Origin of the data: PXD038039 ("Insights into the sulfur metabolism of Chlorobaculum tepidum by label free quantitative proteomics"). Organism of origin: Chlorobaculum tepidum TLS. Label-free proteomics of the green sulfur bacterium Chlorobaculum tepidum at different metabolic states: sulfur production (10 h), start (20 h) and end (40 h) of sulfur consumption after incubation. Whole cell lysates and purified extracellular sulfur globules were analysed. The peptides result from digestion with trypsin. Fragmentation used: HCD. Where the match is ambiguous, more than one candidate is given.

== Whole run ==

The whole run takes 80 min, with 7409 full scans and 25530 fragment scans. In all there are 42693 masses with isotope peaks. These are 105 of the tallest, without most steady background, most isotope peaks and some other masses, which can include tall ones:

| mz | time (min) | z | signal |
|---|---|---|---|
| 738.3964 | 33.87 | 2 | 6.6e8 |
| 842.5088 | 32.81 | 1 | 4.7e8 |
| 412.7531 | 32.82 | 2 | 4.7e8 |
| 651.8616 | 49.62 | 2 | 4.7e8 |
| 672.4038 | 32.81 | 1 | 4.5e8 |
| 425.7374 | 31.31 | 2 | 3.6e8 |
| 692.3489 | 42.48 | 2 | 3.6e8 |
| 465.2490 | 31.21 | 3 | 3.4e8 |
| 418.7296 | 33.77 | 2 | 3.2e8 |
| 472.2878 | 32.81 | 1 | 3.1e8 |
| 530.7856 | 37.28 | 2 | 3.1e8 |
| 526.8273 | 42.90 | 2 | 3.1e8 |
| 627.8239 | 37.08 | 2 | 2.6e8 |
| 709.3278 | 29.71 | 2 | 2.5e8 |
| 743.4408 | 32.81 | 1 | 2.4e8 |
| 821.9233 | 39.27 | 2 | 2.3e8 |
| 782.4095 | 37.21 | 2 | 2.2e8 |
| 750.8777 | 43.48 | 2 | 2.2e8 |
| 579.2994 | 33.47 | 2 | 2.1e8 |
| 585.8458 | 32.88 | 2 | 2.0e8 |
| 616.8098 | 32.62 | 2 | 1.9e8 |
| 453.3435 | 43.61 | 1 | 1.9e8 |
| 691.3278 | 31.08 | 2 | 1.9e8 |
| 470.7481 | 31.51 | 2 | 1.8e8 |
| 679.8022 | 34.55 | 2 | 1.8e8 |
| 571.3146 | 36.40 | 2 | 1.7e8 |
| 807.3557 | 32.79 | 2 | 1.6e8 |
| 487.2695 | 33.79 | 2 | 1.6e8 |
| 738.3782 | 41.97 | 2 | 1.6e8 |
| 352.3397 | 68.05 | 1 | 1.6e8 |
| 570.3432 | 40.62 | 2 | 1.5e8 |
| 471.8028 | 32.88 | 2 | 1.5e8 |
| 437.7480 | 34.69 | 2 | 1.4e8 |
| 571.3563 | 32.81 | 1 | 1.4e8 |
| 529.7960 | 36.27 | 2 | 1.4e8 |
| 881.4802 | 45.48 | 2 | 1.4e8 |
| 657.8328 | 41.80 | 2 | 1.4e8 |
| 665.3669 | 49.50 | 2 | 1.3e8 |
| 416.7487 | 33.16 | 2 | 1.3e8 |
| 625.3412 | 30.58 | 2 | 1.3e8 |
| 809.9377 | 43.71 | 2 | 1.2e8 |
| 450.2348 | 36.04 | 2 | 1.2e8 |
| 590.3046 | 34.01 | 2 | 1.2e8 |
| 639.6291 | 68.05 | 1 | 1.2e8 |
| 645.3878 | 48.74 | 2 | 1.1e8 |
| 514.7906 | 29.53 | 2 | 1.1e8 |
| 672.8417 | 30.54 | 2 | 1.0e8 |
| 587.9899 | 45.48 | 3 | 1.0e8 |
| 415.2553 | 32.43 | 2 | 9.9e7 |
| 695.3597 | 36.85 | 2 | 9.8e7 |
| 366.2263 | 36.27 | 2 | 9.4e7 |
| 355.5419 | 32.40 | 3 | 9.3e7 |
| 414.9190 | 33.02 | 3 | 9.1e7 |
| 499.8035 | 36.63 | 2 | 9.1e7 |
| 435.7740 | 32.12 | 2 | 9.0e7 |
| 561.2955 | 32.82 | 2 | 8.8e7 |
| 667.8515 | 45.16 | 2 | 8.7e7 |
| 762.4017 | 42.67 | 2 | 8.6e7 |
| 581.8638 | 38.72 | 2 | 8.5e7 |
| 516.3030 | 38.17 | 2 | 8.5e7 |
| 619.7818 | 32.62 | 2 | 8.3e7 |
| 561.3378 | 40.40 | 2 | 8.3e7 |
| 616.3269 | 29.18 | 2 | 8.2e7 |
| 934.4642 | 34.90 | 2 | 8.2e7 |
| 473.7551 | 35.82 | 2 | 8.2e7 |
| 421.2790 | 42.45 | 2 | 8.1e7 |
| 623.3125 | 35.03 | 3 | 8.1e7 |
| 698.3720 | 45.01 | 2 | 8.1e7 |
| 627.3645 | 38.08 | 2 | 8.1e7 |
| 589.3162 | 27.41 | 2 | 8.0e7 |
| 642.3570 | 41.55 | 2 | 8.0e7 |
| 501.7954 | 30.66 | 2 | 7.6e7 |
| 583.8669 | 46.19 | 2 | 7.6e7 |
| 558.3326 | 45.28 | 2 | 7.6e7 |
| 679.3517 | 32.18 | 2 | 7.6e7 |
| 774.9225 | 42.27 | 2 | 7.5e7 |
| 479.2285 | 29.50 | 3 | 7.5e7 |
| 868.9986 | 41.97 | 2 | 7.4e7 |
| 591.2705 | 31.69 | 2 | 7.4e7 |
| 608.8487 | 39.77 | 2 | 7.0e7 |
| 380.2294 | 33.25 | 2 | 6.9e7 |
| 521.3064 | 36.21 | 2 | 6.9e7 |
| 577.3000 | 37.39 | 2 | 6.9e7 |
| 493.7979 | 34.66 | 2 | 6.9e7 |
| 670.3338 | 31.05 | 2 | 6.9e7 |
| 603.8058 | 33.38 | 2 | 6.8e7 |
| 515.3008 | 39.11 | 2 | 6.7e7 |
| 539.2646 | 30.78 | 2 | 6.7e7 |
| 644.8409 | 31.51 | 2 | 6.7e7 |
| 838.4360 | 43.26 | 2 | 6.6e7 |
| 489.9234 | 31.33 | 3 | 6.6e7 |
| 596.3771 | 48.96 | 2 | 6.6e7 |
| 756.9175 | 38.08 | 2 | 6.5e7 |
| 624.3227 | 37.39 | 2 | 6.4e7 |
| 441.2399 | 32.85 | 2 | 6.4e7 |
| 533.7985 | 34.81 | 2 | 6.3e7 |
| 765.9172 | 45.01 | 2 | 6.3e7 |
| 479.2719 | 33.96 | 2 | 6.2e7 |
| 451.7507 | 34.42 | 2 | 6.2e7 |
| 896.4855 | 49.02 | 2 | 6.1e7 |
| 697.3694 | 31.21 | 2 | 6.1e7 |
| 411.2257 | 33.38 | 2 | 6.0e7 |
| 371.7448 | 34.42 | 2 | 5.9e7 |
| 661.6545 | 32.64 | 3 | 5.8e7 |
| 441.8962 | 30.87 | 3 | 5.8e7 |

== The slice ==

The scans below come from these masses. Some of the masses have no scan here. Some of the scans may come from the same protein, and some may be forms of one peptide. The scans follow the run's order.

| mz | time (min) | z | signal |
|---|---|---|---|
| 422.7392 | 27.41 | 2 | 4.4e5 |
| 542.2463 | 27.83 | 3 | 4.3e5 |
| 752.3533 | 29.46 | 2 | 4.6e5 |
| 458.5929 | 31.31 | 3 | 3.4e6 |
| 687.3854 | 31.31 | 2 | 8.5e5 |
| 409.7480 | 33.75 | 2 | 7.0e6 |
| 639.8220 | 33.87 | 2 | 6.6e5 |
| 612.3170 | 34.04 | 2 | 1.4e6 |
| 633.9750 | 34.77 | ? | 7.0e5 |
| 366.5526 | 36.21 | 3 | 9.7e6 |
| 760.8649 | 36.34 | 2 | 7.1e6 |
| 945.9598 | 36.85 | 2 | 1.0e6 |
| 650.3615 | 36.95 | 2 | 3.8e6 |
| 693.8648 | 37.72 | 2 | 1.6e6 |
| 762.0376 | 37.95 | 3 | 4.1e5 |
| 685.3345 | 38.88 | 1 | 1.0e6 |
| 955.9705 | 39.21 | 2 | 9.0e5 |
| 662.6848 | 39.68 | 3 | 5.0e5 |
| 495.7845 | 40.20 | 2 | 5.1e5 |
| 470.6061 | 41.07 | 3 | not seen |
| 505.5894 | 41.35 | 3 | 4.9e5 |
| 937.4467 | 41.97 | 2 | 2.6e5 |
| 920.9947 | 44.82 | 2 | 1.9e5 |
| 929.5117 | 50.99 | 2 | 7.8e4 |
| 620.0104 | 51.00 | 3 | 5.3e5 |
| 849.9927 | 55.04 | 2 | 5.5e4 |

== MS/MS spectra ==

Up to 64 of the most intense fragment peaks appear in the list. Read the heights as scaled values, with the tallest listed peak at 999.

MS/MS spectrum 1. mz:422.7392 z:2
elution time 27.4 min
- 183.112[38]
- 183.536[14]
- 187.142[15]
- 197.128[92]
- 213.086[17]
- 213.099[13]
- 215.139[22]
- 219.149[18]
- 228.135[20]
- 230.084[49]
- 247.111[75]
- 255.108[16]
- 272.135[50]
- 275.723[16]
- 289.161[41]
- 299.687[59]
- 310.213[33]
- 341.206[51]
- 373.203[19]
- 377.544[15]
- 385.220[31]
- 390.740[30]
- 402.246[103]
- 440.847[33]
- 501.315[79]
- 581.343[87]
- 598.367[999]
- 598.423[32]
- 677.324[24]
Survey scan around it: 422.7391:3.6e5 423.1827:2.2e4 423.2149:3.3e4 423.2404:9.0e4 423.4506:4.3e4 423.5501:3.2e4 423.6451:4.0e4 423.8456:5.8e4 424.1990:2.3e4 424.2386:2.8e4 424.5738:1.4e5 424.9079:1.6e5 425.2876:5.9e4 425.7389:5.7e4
Top candidate: VM(ox)PVINR [99%]
Protein: Cell shape-determining protein MreC (CT0568, Q8KEW4)
Marked peaks: 598.37: y5, 402.25: y3, 197.13: int PV, 581.34: y5-NH3, 501.32: y4, 247.11: b2, 299.69: y5²⁺, 341.21: y6-CH4SO²⁺, 272.14: y2-NH3, 289.16: y2, 183.11: b2-CH4SO, 310.21: int PVI, 385.22: y3-NH3, 390.74: prec-CH4SO²⁺, 228.14: int IN, 373.20: y6²⁺

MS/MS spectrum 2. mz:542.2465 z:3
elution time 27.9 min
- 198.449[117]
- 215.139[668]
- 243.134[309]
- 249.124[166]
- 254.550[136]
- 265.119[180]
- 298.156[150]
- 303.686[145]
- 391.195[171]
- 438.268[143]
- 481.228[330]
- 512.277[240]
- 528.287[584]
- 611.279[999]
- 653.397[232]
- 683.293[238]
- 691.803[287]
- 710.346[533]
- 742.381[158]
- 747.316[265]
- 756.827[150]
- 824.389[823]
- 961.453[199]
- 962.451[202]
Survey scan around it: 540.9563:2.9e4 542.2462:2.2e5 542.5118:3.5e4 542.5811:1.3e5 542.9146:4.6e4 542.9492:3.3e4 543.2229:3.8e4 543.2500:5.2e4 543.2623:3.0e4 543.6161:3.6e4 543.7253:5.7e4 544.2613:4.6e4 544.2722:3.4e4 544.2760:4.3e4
Top candidate: LEEYEHNVGYSER [99%]
Protein: Valine--tRNA ligase (valS, Q8KC74)
Marked peaks: 611.28: y5, 824.39: y7, 215.14: a2, 710.35: y6, 481.23: y8²⁺, 243.13: b2, 691.80: y11²⁺, 747.32: y12-H2O²⁺, 683.29: y11-NH3²⁺, 962.45: y8 13C, 961.45: y8, 391.20: y3

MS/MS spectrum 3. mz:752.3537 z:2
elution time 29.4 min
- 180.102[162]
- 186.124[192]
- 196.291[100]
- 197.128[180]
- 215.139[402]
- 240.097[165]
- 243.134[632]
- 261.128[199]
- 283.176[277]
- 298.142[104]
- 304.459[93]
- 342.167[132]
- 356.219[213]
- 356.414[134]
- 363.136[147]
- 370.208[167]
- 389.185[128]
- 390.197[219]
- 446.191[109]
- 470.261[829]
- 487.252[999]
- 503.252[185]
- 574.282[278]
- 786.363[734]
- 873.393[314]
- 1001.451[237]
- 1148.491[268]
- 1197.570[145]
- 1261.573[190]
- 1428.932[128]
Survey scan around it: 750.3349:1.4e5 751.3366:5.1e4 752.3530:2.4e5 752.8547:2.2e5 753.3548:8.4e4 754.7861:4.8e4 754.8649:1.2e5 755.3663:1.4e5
Top candidate: IELM(ox)QSPDSPGKGE [99%]
Protein: Cell shape-determining protein MreC (CT0568, Q8KEW4)
Marked peaks: 487.25: y5, 786.36: y8, 243.13: b2, 215.14: a2, 873.39: y9, 574.28: y6, 283.18: int PGK, 1148.49: y11, 1001.45: y10, 390.20: y4, 356.22: b3, 261.13: int LM(ox), 186.12: int GK, 1261.57: y12, 503.25: b4, 370.21: int SPGK, 363.14: int M(ox)QS, 1197.57: y12-CH4SO, 389.19: int LM(ox)Q

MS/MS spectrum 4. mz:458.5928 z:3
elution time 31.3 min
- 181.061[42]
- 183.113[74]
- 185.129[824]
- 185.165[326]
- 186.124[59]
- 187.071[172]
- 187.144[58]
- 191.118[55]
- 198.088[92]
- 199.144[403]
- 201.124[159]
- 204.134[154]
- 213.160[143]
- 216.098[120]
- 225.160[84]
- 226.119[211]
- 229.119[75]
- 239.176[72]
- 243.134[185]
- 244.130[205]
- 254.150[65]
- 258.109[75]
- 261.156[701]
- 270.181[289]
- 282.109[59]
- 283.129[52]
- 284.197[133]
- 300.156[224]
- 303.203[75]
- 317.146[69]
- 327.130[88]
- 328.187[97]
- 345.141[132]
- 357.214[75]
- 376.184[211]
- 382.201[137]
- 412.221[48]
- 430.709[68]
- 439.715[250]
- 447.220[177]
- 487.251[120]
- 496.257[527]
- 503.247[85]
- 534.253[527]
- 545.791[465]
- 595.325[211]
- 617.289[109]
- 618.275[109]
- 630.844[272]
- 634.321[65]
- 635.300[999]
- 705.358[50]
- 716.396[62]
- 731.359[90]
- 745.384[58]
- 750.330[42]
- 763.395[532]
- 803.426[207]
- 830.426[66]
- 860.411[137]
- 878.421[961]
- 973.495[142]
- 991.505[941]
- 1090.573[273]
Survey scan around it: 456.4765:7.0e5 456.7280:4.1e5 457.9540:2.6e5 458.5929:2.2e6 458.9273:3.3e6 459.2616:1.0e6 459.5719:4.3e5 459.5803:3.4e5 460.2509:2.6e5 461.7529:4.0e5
Top candidate: IAVVLDKTSADGGK [99%]
Protein: Protein TolB homolog (CT0636, Q8KEQ0)
Marked peaks: 635.30: y7, 878.42: y9, 991.51: y10, 185.13: b2, 261.16: y3, 763.40: y8, 496.26: y10²⁺, 534.25: y6, 545.79: y11²⁺, 199.14: int VV, 185.17: int VL-CO, 270.18: int AVV, 1090.57: y11, 630.84: y13²⁺, 439.72: y9²⁺, 376.18: y4, 595.33: y12²⁺, 244.13: y3-NH3, 447.22: y5, 187.07: int AD, 201.12: int LD-CO, 204.13: y2, 213.16: int VL, 973.50: y10-H2O, 382.20: y8²⁺, 860.41: y9-H2O, 284.20: b3, 487.25: y10-H2O²⁺, 617.29: y7-H2O, 618.28: y7-NH3, 328.19: int VLD, 229.12: int LD, 357.21: int LDK, 430.71: y9-H2O²⁺, 186.12: y2-H2O, 745.38: y8-H2O

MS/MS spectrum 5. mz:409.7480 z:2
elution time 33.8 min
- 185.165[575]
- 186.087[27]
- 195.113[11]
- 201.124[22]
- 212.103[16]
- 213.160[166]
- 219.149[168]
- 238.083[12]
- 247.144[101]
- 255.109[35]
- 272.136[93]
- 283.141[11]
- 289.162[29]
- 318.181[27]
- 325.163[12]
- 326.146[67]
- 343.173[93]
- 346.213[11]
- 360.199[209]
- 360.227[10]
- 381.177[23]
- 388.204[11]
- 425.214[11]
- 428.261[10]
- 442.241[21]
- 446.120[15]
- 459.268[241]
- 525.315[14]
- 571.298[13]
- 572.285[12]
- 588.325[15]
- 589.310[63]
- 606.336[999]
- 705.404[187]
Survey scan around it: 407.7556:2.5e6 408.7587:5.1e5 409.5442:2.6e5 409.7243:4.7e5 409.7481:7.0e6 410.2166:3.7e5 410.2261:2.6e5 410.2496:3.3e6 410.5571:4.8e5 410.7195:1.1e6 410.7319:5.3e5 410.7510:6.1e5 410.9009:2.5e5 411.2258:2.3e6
Top candidate: IVFVANR [99%]
Protein: Protein TolB homolog (CT0636, Q8KEQ0)
Marked peaks: 606.34: y5, 185.17: a2, 459.27: y4, 360.20: y3, 705.40: y6, 219.15: int VF-CO, 213.16: b2, 247.14: int VF, 343.17: y3-NH3, 272.14: y2-NH3, 589.31: y5-NH3, 289.16: y2, 186.09: int AN, 318.18: int FVA, 442.24: y4-NH3, 346.21: int VFV, 360.23: b3

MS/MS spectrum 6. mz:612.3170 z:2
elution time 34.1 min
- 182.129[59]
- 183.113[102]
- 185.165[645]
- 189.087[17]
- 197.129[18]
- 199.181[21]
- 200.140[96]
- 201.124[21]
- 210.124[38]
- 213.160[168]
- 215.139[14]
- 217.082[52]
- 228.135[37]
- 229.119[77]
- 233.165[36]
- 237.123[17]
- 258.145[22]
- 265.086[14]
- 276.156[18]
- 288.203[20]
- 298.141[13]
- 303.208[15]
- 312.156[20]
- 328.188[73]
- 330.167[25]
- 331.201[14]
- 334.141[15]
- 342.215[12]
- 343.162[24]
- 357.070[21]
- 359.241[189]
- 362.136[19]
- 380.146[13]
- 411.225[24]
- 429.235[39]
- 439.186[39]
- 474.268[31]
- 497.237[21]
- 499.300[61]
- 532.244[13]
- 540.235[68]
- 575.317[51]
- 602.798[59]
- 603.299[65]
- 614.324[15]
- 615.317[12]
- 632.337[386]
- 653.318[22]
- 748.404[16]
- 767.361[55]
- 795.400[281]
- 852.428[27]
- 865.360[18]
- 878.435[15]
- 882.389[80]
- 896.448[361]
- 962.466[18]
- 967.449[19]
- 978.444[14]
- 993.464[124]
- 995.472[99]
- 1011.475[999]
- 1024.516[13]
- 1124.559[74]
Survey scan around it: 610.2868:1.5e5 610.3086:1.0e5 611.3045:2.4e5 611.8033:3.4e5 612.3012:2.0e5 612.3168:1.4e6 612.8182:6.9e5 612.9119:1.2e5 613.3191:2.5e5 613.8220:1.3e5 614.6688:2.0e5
Top candidate: VIDTYGTDALR [99%]
Protein: Valine--tRNA ligase (valS, Q8KC74)
Marked peaks: 1011.48: y9, 185.17: a2, 632.34: y6, 896.45: y8, 795.40: y7, 359.24: y3, 213.16: b2, 993.46: y9-H2O, 229.12: int ID, 1124.56: y10, 328.19: b3, 217.08: int DT, 575.32: y5, 429.24: b4, 474.27: y4, 330.17: int IDT, 411.23: b4-H2O, 201.12: int ID-CO, 497.24: y9-H2O²⁺, 312.16: int IDT-H2O, 288.20: y2, 362.14: int DTY-H2O, 189.09: int DT-CO, 614.32: y6-H2O, 878.44: y8-H2O, 380.15: int DTY, 342.22: y3-NH3, 615.32: y6-NH3

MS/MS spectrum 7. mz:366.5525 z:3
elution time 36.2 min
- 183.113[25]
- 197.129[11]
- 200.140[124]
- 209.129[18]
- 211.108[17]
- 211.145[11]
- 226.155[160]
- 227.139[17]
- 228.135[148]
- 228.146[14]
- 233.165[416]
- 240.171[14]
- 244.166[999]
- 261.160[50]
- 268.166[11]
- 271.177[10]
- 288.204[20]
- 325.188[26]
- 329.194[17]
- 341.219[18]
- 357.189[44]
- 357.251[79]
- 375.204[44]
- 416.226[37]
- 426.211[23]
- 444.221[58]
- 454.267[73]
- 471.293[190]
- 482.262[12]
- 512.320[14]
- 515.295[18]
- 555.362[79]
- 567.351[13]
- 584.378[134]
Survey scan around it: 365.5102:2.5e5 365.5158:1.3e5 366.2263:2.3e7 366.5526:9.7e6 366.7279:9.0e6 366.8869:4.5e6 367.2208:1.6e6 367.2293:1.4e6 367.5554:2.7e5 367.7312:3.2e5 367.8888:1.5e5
Top candidate: unassigned

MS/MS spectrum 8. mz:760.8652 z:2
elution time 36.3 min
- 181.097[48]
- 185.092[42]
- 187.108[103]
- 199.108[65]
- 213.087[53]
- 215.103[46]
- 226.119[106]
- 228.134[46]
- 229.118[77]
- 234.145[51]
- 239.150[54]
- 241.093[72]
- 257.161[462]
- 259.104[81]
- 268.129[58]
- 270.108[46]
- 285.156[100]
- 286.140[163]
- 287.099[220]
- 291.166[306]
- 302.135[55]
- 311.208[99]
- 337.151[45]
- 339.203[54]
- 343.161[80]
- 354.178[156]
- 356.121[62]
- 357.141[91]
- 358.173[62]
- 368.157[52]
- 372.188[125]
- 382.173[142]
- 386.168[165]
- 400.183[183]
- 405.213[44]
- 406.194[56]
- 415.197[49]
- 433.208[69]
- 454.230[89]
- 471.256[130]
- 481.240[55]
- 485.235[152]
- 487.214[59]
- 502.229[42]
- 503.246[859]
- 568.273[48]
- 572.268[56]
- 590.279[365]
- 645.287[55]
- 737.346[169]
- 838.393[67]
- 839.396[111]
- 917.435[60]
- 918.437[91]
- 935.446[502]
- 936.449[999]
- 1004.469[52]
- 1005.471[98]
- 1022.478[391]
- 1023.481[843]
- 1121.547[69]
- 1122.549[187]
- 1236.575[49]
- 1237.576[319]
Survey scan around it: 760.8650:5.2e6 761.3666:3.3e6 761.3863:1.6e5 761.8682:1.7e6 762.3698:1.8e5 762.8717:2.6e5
Top candidate: GGGIDVSPTFSPDGSK [99%]
Protein: Protein TolB homolog (CT0636, Q8KEQ0)
Marked peaks: 503.25: y5, 935.45: y9, 257.16: a4, 1022.48: y10, 590.28: y6, 291.17: y3, 400.18: b5, 737.35: y7, 286.14: int GID, 485.24: y5-H2O, 382.17: b5-H2O, 372.19: a5, 187.11: int VS, 285.16: b4, 357.14: int SPDG, 343.16: int GGID, 229.12: int ID, 1121.55: y11, 433.21: int SPTF, 838.39: y8, 199.11: int PT, 917.44: y9-H2O, 406.19: y4, 572.27: y6-H2O, 302.14: int DVS, 481.24: b6-H2O, 645.29: int PTFSPD, 213.09: int PD, 1004.47: y10-H2O, 234.15: y2, 1236.58: y12, 181.10: int PT-H2O, 568.27: b7-H2O, 215.10: int DV, 270.11: int PDG, 228.13: int GGI, 185.09: int SP

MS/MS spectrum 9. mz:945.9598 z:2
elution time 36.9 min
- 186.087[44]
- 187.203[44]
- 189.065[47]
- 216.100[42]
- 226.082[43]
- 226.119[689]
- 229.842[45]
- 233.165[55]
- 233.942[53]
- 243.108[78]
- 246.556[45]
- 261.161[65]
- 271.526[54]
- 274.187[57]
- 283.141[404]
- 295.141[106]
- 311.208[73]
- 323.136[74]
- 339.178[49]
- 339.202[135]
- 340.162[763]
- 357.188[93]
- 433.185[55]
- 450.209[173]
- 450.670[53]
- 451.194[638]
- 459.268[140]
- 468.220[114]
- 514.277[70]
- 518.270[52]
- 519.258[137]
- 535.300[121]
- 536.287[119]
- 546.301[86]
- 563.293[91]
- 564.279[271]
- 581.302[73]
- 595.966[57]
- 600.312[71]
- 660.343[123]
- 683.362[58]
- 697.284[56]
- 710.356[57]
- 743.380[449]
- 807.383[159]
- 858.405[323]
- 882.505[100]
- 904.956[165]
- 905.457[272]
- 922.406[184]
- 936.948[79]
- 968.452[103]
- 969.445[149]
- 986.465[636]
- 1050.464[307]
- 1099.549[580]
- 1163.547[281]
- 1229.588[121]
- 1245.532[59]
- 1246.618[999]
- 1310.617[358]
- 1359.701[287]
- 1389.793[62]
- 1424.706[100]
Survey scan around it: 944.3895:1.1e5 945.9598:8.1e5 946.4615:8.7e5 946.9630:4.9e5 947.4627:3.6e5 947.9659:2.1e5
Top candidate: QGGPQIFIQDM(ox)NSGQVR [99%]
Protein: Protein TolB homolog (CT0636, Q8KEQ0)
Marked peaks: 1246.62: y11-CH4SO, 340.16: b4, 451.19: b5-NH3, 986.47: y9-CH4SO, 1099.55: y10-CH4SO, 743.38: y7-CH4SO, 283.14: int GPQ, 1310.62: y11, 858.41: y8-CH4SO, 1050.46: y9, 1359.70: y12-CH4SO, 1163.55: y10, 564.28: b6-NH3, 922.41: y8, 450.21: b5-H2O, 807.38: y7, 459.27: y4, 339.20: int PQI, 660.34: y6, 468.22: b5, 563.29: b6-H2O, 546.30: y5, 936.95: prec-H2O²⁺, 243.11: b3, 323.14: b4-NH3, 581.30: b6, 710.36: b7-H2O, 274.19: y2, 186.09: b2, 226.08: b3-NH3

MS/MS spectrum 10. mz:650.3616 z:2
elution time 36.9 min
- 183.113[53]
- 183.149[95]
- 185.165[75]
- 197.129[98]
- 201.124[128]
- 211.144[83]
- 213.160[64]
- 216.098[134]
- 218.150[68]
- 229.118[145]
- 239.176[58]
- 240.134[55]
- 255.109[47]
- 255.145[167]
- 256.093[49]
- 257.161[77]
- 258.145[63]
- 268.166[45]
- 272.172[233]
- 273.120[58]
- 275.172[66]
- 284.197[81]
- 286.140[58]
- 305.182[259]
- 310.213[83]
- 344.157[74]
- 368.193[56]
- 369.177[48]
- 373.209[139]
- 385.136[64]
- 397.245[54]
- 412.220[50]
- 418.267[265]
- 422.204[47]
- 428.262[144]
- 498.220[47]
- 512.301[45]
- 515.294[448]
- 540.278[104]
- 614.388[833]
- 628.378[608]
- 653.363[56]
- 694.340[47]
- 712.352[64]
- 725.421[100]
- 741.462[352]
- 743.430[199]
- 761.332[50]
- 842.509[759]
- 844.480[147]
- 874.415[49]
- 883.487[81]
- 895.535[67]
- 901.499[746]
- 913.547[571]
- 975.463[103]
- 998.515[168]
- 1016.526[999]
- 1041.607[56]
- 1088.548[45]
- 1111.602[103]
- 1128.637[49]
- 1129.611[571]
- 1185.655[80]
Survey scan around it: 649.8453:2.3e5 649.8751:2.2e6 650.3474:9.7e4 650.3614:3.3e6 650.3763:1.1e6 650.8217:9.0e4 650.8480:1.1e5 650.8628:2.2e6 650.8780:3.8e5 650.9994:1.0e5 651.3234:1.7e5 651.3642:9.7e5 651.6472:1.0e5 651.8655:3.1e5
Top candidate: AVLDGTEPVLSAK [99%]
Protein: Glutamate synthase, small subunit (gltD-2, Q8KFC5)
Marked peaks: 1016.53: y10, 614.39: y6, 901.50: y9, 1129.61: y11, 418.27: y4, 305.18: y3, 743.43: y7, 998.52: y10-H2O, 844.48: y8, 229.12: int LD, 201.12: y2-NH3, 1111.60: y11-H2O, 725.42: y7-H2O, 197.13: int PV, 310.21: int PVL, 883.49: y9-H2O, 284.20: b3, 185.17: int VL-CO, 218.15: y2, 213.16: int VL, 286.14: int LDG, 397.25: int PVLS

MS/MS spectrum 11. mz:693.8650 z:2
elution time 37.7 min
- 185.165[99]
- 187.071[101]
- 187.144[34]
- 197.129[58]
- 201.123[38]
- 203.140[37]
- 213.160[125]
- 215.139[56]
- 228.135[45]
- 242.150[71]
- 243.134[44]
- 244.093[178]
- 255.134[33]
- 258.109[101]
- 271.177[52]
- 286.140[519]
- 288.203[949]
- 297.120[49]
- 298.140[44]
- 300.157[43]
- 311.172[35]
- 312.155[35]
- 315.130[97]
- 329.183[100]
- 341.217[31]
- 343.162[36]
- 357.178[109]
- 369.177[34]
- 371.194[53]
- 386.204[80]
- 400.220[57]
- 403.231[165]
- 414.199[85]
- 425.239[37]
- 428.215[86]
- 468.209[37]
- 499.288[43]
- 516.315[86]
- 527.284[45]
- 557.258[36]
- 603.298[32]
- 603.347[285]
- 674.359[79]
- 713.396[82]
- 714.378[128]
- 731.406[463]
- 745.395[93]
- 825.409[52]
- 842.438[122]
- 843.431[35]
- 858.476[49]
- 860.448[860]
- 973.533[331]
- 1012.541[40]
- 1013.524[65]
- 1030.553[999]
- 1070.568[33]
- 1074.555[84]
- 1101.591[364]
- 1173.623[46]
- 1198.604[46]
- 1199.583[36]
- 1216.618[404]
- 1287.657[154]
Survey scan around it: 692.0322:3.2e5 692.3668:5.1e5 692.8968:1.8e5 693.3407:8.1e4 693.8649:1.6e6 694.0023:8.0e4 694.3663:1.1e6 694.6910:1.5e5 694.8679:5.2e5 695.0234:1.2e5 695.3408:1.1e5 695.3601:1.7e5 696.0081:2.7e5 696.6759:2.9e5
Top candidate: VADAGLEQSIDLR [99%]
Protein: Methyltransferase, putative (CT0383, Q8KFE4)
Marked peaks: 1030.55: y9, 288.20: y2, 860.45: y7, 286.14: b3, 731.41: y6, 1216.62: y11, 1101.59: y10, 973.53: y8, 603.35: y5, 244.09: int DAG, 403.23: y3, 1287.66: y12, 714.38: y6-NH3, 842.44: y7-H2O, 357.18: b4, 258.11: int EQ, 187.07: int AD, 329.18: a4, 315.13: int ADAG, 516.32: y4, 428.22: int GLEQ, 414.20: b5, 713.40: y6-H2O, 386.20: y3-NH3, 242.15: int AGL, 1013.52: y9-NH3, 215.14: int LE-CO, 371.19: int LEQ, 271.18: y2-NH3, 1198.60: y11-H2O, 527.28: b6, 243.13: int LE, 300.16: int GLE, 499.29: y4-NH3, 1012.54: y9-H2O, 201.12: int SI, 1199.58: y11-NH3
Further peaks fit a co-eluting peptide: VLVSELAGQSNIR (2+), giving 213.16: b2, 674.36: y6, 745.40: y7, 858.48: y8, 1074.56: y10, 1173.62: y11

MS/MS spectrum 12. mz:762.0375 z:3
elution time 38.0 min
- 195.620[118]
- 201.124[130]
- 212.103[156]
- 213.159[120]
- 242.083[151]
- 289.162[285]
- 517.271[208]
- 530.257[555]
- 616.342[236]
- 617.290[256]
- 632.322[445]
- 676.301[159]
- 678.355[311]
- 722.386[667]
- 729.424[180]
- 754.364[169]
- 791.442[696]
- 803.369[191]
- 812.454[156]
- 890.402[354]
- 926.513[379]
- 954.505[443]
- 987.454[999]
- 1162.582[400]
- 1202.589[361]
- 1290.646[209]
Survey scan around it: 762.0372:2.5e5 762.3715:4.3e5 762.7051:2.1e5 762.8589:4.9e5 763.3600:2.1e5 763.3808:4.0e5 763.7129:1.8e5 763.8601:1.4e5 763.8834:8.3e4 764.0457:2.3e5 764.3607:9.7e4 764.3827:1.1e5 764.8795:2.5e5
Top candidate: RLTYSGIYNTQPSWSPNGDK [90%]
Protein: Protein TolB homolog (CT0636, Q8KEQ0)
Marked peaks: 987.45: y9, 791.44: b7, 530.26: y5, 954.51: b8, 926.51: a8, 890.40: y8, 678.36: b6, 617.29: y6, 803.37: y7, 212.10: int PN
Further peaks fit a co-eluting peptide: M(ox)SGAGNDFIVIDNR (2+), giving 289.16: y2, 517.27: y4, 616.34: y5, 729.42: y6, 1162.58: y10, 1290.65: y12

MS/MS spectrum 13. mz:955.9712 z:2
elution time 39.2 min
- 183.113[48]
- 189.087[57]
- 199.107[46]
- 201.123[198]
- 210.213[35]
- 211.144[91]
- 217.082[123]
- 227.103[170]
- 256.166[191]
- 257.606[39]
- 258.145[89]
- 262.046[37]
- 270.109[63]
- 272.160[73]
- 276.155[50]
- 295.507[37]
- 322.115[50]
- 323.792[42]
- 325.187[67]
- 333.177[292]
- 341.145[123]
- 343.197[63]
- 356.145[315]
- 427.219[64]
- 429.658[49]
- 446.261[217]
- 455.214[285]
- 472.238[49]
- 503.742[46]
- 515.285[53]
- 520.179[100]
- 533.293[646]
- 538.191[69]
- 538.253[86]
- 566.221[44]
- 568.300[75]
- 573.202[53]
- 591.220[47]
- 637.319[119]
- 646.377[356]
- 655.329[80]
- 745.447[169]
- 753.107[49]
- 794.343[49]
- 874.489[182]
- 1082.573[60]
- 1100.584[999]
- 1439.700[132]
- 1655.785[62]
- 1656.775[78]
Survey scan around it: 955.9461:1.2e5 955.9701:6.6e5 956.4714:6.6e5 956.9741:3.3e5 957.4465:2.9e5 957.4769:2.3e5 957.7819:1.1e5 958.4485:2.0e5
Top candidate: unknown

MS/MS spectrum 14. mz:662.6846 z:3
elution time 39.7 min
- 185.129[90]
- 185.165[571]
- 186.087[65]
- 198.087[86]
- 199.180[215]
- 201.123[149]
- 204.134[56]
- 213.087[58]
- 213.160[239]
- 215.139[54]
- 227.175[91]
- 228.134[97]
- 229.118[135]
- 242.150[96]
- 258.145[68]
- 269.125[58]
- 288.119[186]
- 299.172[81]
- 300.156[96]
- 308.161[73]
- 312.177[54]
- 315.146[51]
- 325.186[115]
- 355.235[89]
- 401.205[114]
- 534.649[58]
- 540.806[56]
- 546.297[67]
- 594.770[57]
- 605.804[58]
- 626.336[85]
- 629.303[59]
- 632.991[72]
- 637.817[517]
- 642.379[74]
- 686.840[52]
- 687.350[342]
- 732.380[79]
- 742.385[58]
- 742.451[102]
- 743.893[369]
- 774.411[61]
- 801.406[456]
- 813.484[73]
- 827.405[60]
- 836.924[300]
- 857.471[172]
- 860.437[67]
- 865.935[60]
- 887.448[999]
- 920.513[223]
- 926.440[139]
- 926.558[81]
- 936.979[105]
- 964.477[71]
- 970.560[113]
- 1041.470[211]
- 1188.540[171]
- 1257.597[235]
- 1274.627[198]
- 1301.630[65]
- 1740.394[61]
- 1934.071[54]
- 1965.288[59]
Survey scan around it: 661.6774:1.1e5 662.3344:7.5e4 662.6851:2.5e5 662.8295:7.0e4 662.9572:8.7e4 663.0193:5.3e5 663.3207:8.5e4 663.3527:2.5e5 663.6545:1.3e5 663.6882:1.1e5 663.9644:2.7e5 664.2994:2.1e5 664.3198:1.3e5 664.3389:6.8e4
Top candidate: LVTADIVPTENSGNPFRR [90%]
Protein: Methyltransferase, putative (CT0383, Q8KFE4)
Marked peaks: 887.45: y16²⁺, 185.17: a2, 637.82: y11²⁺, 801.41: y14²⁺, 743.89: y13²⁺, 687.35: y12²⁺, 836.92: y15²⁺, 213.16: b2, 1257.60: y11-NH3, 1274.63: y11, 288.12: int TAD, 201.12: int VT, 229.12: int DI, 401.21: int TADI, 936.98: y17²⁺, 300.16: int ADI, 629.30: y11-NH3²⁺, 269.13: int GNP
Further peaks fit a co-eluting peptide: GASAVETALFDANDTVNHR (3+), giving 312.18: y2, 626.34: y5, 926.44: y8, 1041.47: y9, 1188.54: y10, 1301.63: y11

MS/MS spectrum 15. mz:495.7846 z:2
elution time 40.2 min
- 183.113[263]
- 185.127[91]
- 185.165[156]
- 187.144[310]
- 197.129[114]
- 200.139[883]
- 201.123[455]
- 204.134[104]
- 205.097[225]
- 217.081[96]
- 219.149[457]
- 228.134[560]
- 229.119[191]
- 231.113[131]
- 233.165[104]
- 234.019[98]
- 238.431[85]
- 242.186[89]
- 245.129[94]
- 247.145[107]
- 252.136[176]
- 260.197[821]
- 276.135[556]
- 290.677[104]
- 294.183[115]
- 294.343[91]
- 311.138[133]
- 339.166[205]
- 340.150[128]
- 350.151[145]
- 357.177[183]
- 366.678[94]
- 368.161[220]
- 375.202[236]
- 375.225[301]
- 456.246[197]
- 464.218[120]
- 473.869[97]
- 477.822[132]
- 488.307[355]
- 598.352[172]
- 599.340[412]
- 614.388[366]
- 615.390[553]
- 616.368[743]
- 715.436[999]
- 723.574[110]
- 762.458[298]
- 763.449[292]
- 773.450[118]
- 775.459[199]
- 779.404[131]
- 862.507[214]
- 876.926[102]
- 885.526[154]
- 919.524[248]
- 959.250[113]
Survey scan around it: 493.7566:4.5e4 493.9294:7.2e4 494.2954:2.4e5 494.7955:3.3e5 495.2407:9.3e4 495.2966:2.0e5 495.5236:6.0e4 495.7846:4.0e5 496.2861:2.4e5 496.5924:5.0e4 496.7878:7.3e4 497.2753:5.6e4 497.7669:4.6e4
Top candidate: AGFVQIDIK [99%]
Protein: Methyltransferase, putative (CT0383, Q8KFE4)
Marked peaks: 715.44: y6, 260.20: y2, 616.37: y5, 276.14: b3, 599.34: y5-NH3, 488.31: y4, 375.23: y3, 919.52: y8, 375.20: b4, 862.51: y7, 456.25: int VQID, 357.18: int QID, 598.35: y5-H2O, 242.19: y2-H2O

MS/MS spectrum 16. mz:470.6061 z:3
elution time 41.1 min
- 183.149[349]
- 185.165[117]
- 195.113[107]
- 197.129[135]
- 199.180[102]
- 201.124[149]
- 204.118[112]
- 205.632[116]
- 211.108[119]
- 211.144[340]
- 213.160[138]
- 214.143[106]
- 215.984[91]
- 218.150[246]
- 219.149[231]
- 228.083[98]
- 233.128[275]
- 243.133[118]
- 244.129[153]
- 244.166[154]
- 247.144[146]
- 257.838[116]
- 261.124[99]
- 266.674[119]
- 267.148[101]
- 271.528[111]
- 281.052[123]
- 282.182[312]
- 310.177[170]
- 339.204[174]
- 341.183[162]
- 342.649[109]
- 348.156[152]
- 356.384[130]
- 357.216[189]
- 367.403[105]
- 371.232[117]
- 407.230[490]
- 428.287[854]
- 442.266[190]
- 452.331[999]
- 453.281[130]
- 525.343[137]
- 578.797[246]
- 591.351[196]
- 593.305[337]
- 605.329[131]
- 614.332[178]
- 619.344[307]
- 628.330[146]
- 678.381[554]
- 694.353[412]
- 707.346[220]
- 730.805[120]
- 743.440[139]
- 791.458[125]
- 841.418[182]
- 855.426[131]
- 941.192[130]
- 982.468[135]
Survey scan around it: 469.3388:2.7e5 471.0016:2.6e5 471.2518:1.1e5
Top candidate: DKLVYISYPLAK [99%]
Protein: Valine--tRNA ligase (valS, Q8KC74)
Marked peaks: 428.29: y4, 678.38: y6, 282.18: int PLA, 619.34: b5, 218.15: y2, 591.35: y5, 357.22: b3, 339.20: b3-H2O, 310.18: b5²⁺, 244.13: b2, 348.16: int SYP, 201.12: y2-NH3, 791.46: y7

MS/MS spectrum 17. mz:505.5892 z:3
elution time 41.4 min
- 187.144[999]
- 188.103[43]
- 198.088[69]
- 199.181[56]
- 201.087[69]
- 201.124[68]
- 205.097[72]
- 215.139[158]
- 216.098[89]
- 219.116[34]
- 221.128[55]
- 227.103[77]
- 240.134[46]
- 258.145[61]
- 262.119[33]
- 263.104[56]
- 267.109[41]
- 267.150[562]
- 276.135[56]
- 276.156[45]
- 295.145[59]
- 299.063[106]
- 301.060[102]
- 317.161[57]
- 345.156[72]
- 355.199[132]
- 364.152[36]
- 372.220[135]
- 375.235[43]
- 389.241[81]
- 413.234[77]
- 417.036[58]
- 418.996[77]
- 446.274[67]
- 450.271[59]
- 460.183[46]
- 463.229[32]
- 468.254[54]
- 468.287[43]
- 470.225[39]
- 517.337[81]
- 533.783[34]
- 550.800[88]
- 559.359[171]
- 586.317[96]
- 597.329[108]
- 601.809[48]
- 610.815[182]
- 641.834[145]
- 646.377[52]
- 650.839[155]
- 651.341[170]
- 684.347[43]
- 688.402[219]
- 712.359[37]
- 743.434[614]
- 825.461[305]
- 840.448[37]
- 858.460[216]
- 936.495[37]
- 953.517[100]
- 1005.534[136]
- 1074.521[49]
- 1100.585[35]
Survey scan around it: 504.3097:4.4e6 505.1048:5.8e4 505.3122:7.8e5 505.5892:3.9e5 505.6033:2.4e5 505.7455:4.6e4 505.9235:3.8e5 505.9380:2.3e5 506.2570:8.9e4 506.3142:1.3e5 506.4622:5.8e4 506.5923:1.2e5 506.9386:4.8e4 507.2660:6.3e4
Top candidate: FFGGTFDPEKLEK [99%]
Protein: DUF4177 domain-containing protein (CT0485, Q8KF47)
Marked peaks: 743.43: y6, 267.15: a2, 858.46: y7, 610.82: y11²⁺, 1005.53: y8, 372.22: y6²⁺, 355.20: int PEK, 597.33: int PEKLE, 216.10: int GGT, 389.24: y3, 517.34: y4, 198.09: int GGT-H2O, 258.15: y2-H2O, 295.15: b2, 646.38: y5, 601.81: y11-H2O²⁺, 276.16: y2, 468.29: int PEKL, 684.35: y12²⁺, 470.23: int DPEK, 840.45: y7-H2O, 364.15: int TFD, 262.12: int FGG
Further peaks fit a co-eluting peptide: TIEAFQHELASIR (3+), giving 215.14: b2, 375.24: y3, 446.27: y4, 559.36: y5, 688.40: y6, 825.46: y7, 953.52: y8, 1100.59: y9

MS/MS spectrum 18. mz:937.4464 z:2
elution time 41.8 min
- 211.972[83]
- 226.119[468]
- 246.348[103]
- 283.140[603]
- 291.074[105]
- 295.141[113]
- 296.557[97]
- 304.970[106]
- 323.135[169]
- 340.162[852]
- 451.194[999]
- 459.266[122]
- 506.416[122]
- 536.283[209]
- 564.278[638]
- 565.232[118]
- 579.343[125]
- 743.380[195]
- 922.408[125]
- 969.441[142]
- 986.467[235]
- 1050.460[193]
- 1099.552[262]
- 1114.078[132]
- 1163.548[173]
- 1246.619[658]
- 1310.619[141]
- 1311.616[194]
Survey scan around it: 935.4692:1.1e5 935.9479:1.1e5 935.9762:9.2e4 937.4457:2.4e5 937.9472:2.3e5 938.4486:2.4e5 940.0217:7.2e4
Compared with scan 9, this peptide measures about 17.03 Da lighter. The peaks in common include scan 9's y4, y8, y9, y10 and y11. Moved by the same mass: that scan's b4 to 323.14, b5 to 451.19, b6 to 564.28.
Top candidate: (pyro)-QGGPQIFIQDM(ox)NSGQVR [90%]
Protein: Protein TolB homolog (CT0636, Q8KEQ0)
Marked peaks: 451.19: b5, 340.16: int GGPQ, 1246.62: y11-CH4SO, 564.28: b6, 283.14: int GPQ, 1099.55: y10-CH4SO, 986.47: y9-CH4SO, 536.28: a6, 743.38: y7-CH4SO, 1311.62: y11 13C, 1050.46: y9, 1163.55: y10, 323.14: b4, 1310.62: y11, 922.41: y8, 459.27: y4, 295.14: a4

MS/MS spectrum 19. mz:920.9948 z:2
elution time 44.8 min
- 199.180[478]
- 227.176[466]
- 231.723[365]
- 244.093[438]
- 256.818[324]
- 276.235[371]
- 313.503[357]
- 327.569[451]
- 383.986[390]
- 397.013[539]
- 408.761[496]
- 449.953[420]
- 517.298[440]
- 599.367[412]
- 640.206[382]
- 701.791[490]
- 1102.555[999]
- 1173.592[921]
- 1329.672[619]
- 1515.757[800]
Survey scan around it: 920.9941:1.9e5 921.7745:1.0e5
Top candidate: LLVGEGVATSGYSTFAIR [90%]
Protein: Cell shape-determining protein MreC (CT0568, Q8KEW4)
Marked peaks: 1102.56: y10, 1173.59: y11, 1515.76: y15, 1329.67: y13, 199.18: a2, 227.18: b2, 244.09: int GEG

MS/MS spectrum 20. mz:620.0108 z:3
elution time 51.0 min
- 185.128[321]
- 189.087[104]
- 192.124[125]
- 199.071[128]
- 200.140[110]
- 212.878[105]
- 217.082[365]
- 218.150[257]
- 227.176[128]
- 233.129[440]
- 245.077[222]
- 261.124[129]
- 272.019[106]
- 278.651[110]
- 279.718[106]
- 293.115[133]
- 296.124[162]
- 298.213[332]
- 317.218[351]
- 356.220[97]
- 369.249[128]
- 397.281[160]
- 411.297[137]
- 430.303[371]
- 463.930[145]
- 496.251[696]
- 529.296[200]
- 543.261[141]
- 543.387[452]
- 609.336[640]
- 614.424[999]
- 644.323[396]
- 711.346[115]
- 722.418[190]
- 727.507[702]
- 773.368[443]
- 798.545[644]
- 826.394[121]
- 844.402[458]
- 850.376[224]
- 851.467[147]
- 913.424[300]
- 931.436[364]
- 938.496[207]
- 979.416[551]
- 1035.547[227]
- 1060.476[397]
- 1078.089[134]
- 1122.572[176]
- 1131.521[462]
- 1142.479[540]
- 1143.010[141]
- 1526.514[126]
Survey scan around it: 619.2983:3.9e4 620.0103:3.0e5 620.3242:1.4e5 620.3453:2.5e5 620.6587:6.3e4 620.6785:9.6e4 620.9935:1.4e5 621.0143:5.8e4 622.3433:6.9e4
Top candidate: KADTIDEASEALALLVAK [99%]
Protein: Methyltransferase, putative (CT0383, Q8KFE4)
Marked peaks: 614.42: y6, 727.51: y7, 798.55: y8, 1131.52: b11, 844.40: b8, 543.39: y5, 773.37: b7, 1060.48: b10, 644.32: b6, 430.30: y4, 217.08: int DT, 931.44: b9, 317.22: y3, 298.21: int LAL, 185.13: int AL, 913.42: b9-H2O, 218.15: y2, 245.08: int DE, 529.30: b5, 397.28: int ALLV, 411.30: int LALL, 199.07: int DT-H2O, 369.25: int ALAL, 227.18: int LL, 826.39: b8-H2O, 200.14: b2, 189.09: int DT-CO

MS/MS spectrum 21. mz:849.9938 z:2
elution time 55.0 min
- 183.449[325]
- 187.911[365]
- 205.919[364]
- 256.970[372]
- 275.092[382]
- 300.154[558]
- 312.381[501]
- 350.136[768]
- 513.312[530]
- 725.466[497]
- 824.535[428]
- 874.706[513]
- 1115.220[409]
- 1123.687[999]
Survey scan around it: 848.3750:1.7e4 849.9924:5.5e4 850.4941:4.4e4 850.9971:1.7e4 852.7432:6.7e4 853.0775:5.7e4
Top candidate: YADLIGELVIVPIAGR [90%]
Protein: Valine--tRNA ligase (valS, Q8KC74)
Marked peaks: 1123.69: y11, 350.14: b3, 300.15: int ADL, 513.31: y5, 725.47: y7, 824.54: y8

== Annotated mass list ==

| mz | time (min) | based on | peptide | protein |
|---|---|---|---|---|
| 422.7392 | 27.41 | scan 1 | VM(ox)PVINR | Cell shape-determining protein MreC (Q8KEW4) |
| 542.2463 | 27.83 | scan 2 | LEEYEHNVGYSER | valS |
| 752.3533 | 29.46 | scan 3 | IELM(ox)QSPDSPGKGE | Cell shape-determining protein MreC (Q8KEW4) |
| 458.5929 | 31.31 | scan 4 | IAVVLDKTSADGGK | CT0636 |
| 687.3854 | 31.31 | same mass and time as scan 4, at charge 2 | IAVVLDKTSADGGK | CT0636 |
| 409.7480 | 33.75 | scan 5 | IVFVANR | CT0636 |
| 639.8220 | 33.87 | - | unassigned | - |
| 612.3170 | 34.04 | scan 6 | VIDTYGTDALR | valS |
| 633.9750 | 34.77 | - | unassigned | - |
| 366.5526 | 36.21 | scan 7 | unassigned | - |
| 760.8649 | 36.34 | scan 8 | GGGIDVSPTFSPDGSK | CT0636 |
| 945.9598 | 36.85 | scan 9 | QGGPQIFIQDM(ox)NSGQVR | CT0636 |
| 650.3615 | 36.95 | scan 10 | AVLDGTEPVLSAK | gltD-2 |
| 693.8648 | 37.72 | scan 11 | VADAGLEQSIDLR | Methyltransferase, putative (Q8KFE4) |
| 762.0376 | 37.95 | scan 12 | RLTYSGIYNTQPSWSPNGDK | CT0636 |
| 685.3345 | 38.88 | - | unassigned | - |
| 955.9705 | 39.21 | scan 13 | unassigned | - |
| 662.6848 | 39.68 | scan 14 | LVTADIVPTENSGNPFRR | Methyltransferase, putative (Q8KFE4) |
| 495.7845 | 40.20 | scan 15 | AGFVQIDIK | Methyltransferase, putative (Q8KFE4) |
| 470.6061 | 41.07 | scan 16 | DKLVYISYPLAK | valS |
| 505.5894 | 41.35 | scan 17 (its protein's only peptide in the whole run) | FFGGTFDPEKLEK | DUF4177 domain-containing protein (Q8KF47) (rests on one peptide) |
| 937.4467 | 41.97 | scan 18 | (pyro)-QGGPQIFIQDM(ox)NSGQVR | CT0636 |
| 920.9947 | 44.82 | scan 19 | LLVGEGVATSGYSTFAIR | Cell shape-determining protein MreC (Q8KEW4) |
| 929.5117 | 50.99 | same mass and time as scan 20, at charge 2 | KADTIDEASEALALLVAK | Methyltransferase, putative (Q8KFE4) |
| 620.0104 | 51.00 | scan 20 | KADTIDEASEALALLVAK | Methyltransferase, putative (Q8KFE4) |
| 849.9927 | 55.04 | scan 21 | YADLIGELVIVPIAGR | valS |

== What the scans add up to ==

- Scans 1, 3 and 19: 3 peptides of Cell shape-determining protein MreC (CT0568, Q8KEW4). These scans cover residues 169-175, 213-230 and 275-288 of its 288 residues.
- Scans 2, 6, 16 and 21: 4 peptides of Valine--tRNA ligase (valS, Q8KC74). These scans cover residues 207-218, 249-264, 345-357 and 550-560 of its 901 residues.
- Scans 4, 5, 8, 9, 12 and 18: 5 peptides of Protein TolB homolog (CT0636, Q8KEQ0). These scans cover residues 44-57, 173-179, 288-303 and 311-347 of its 434 residues.
- Scans 11, 14, 15 and 20: 4 peptides of Methyltransferase, putative (CT0383, Q8KFE4). These scans cover residues 51-68, 118-130, 176-193 and 227-235 of its 292 residues.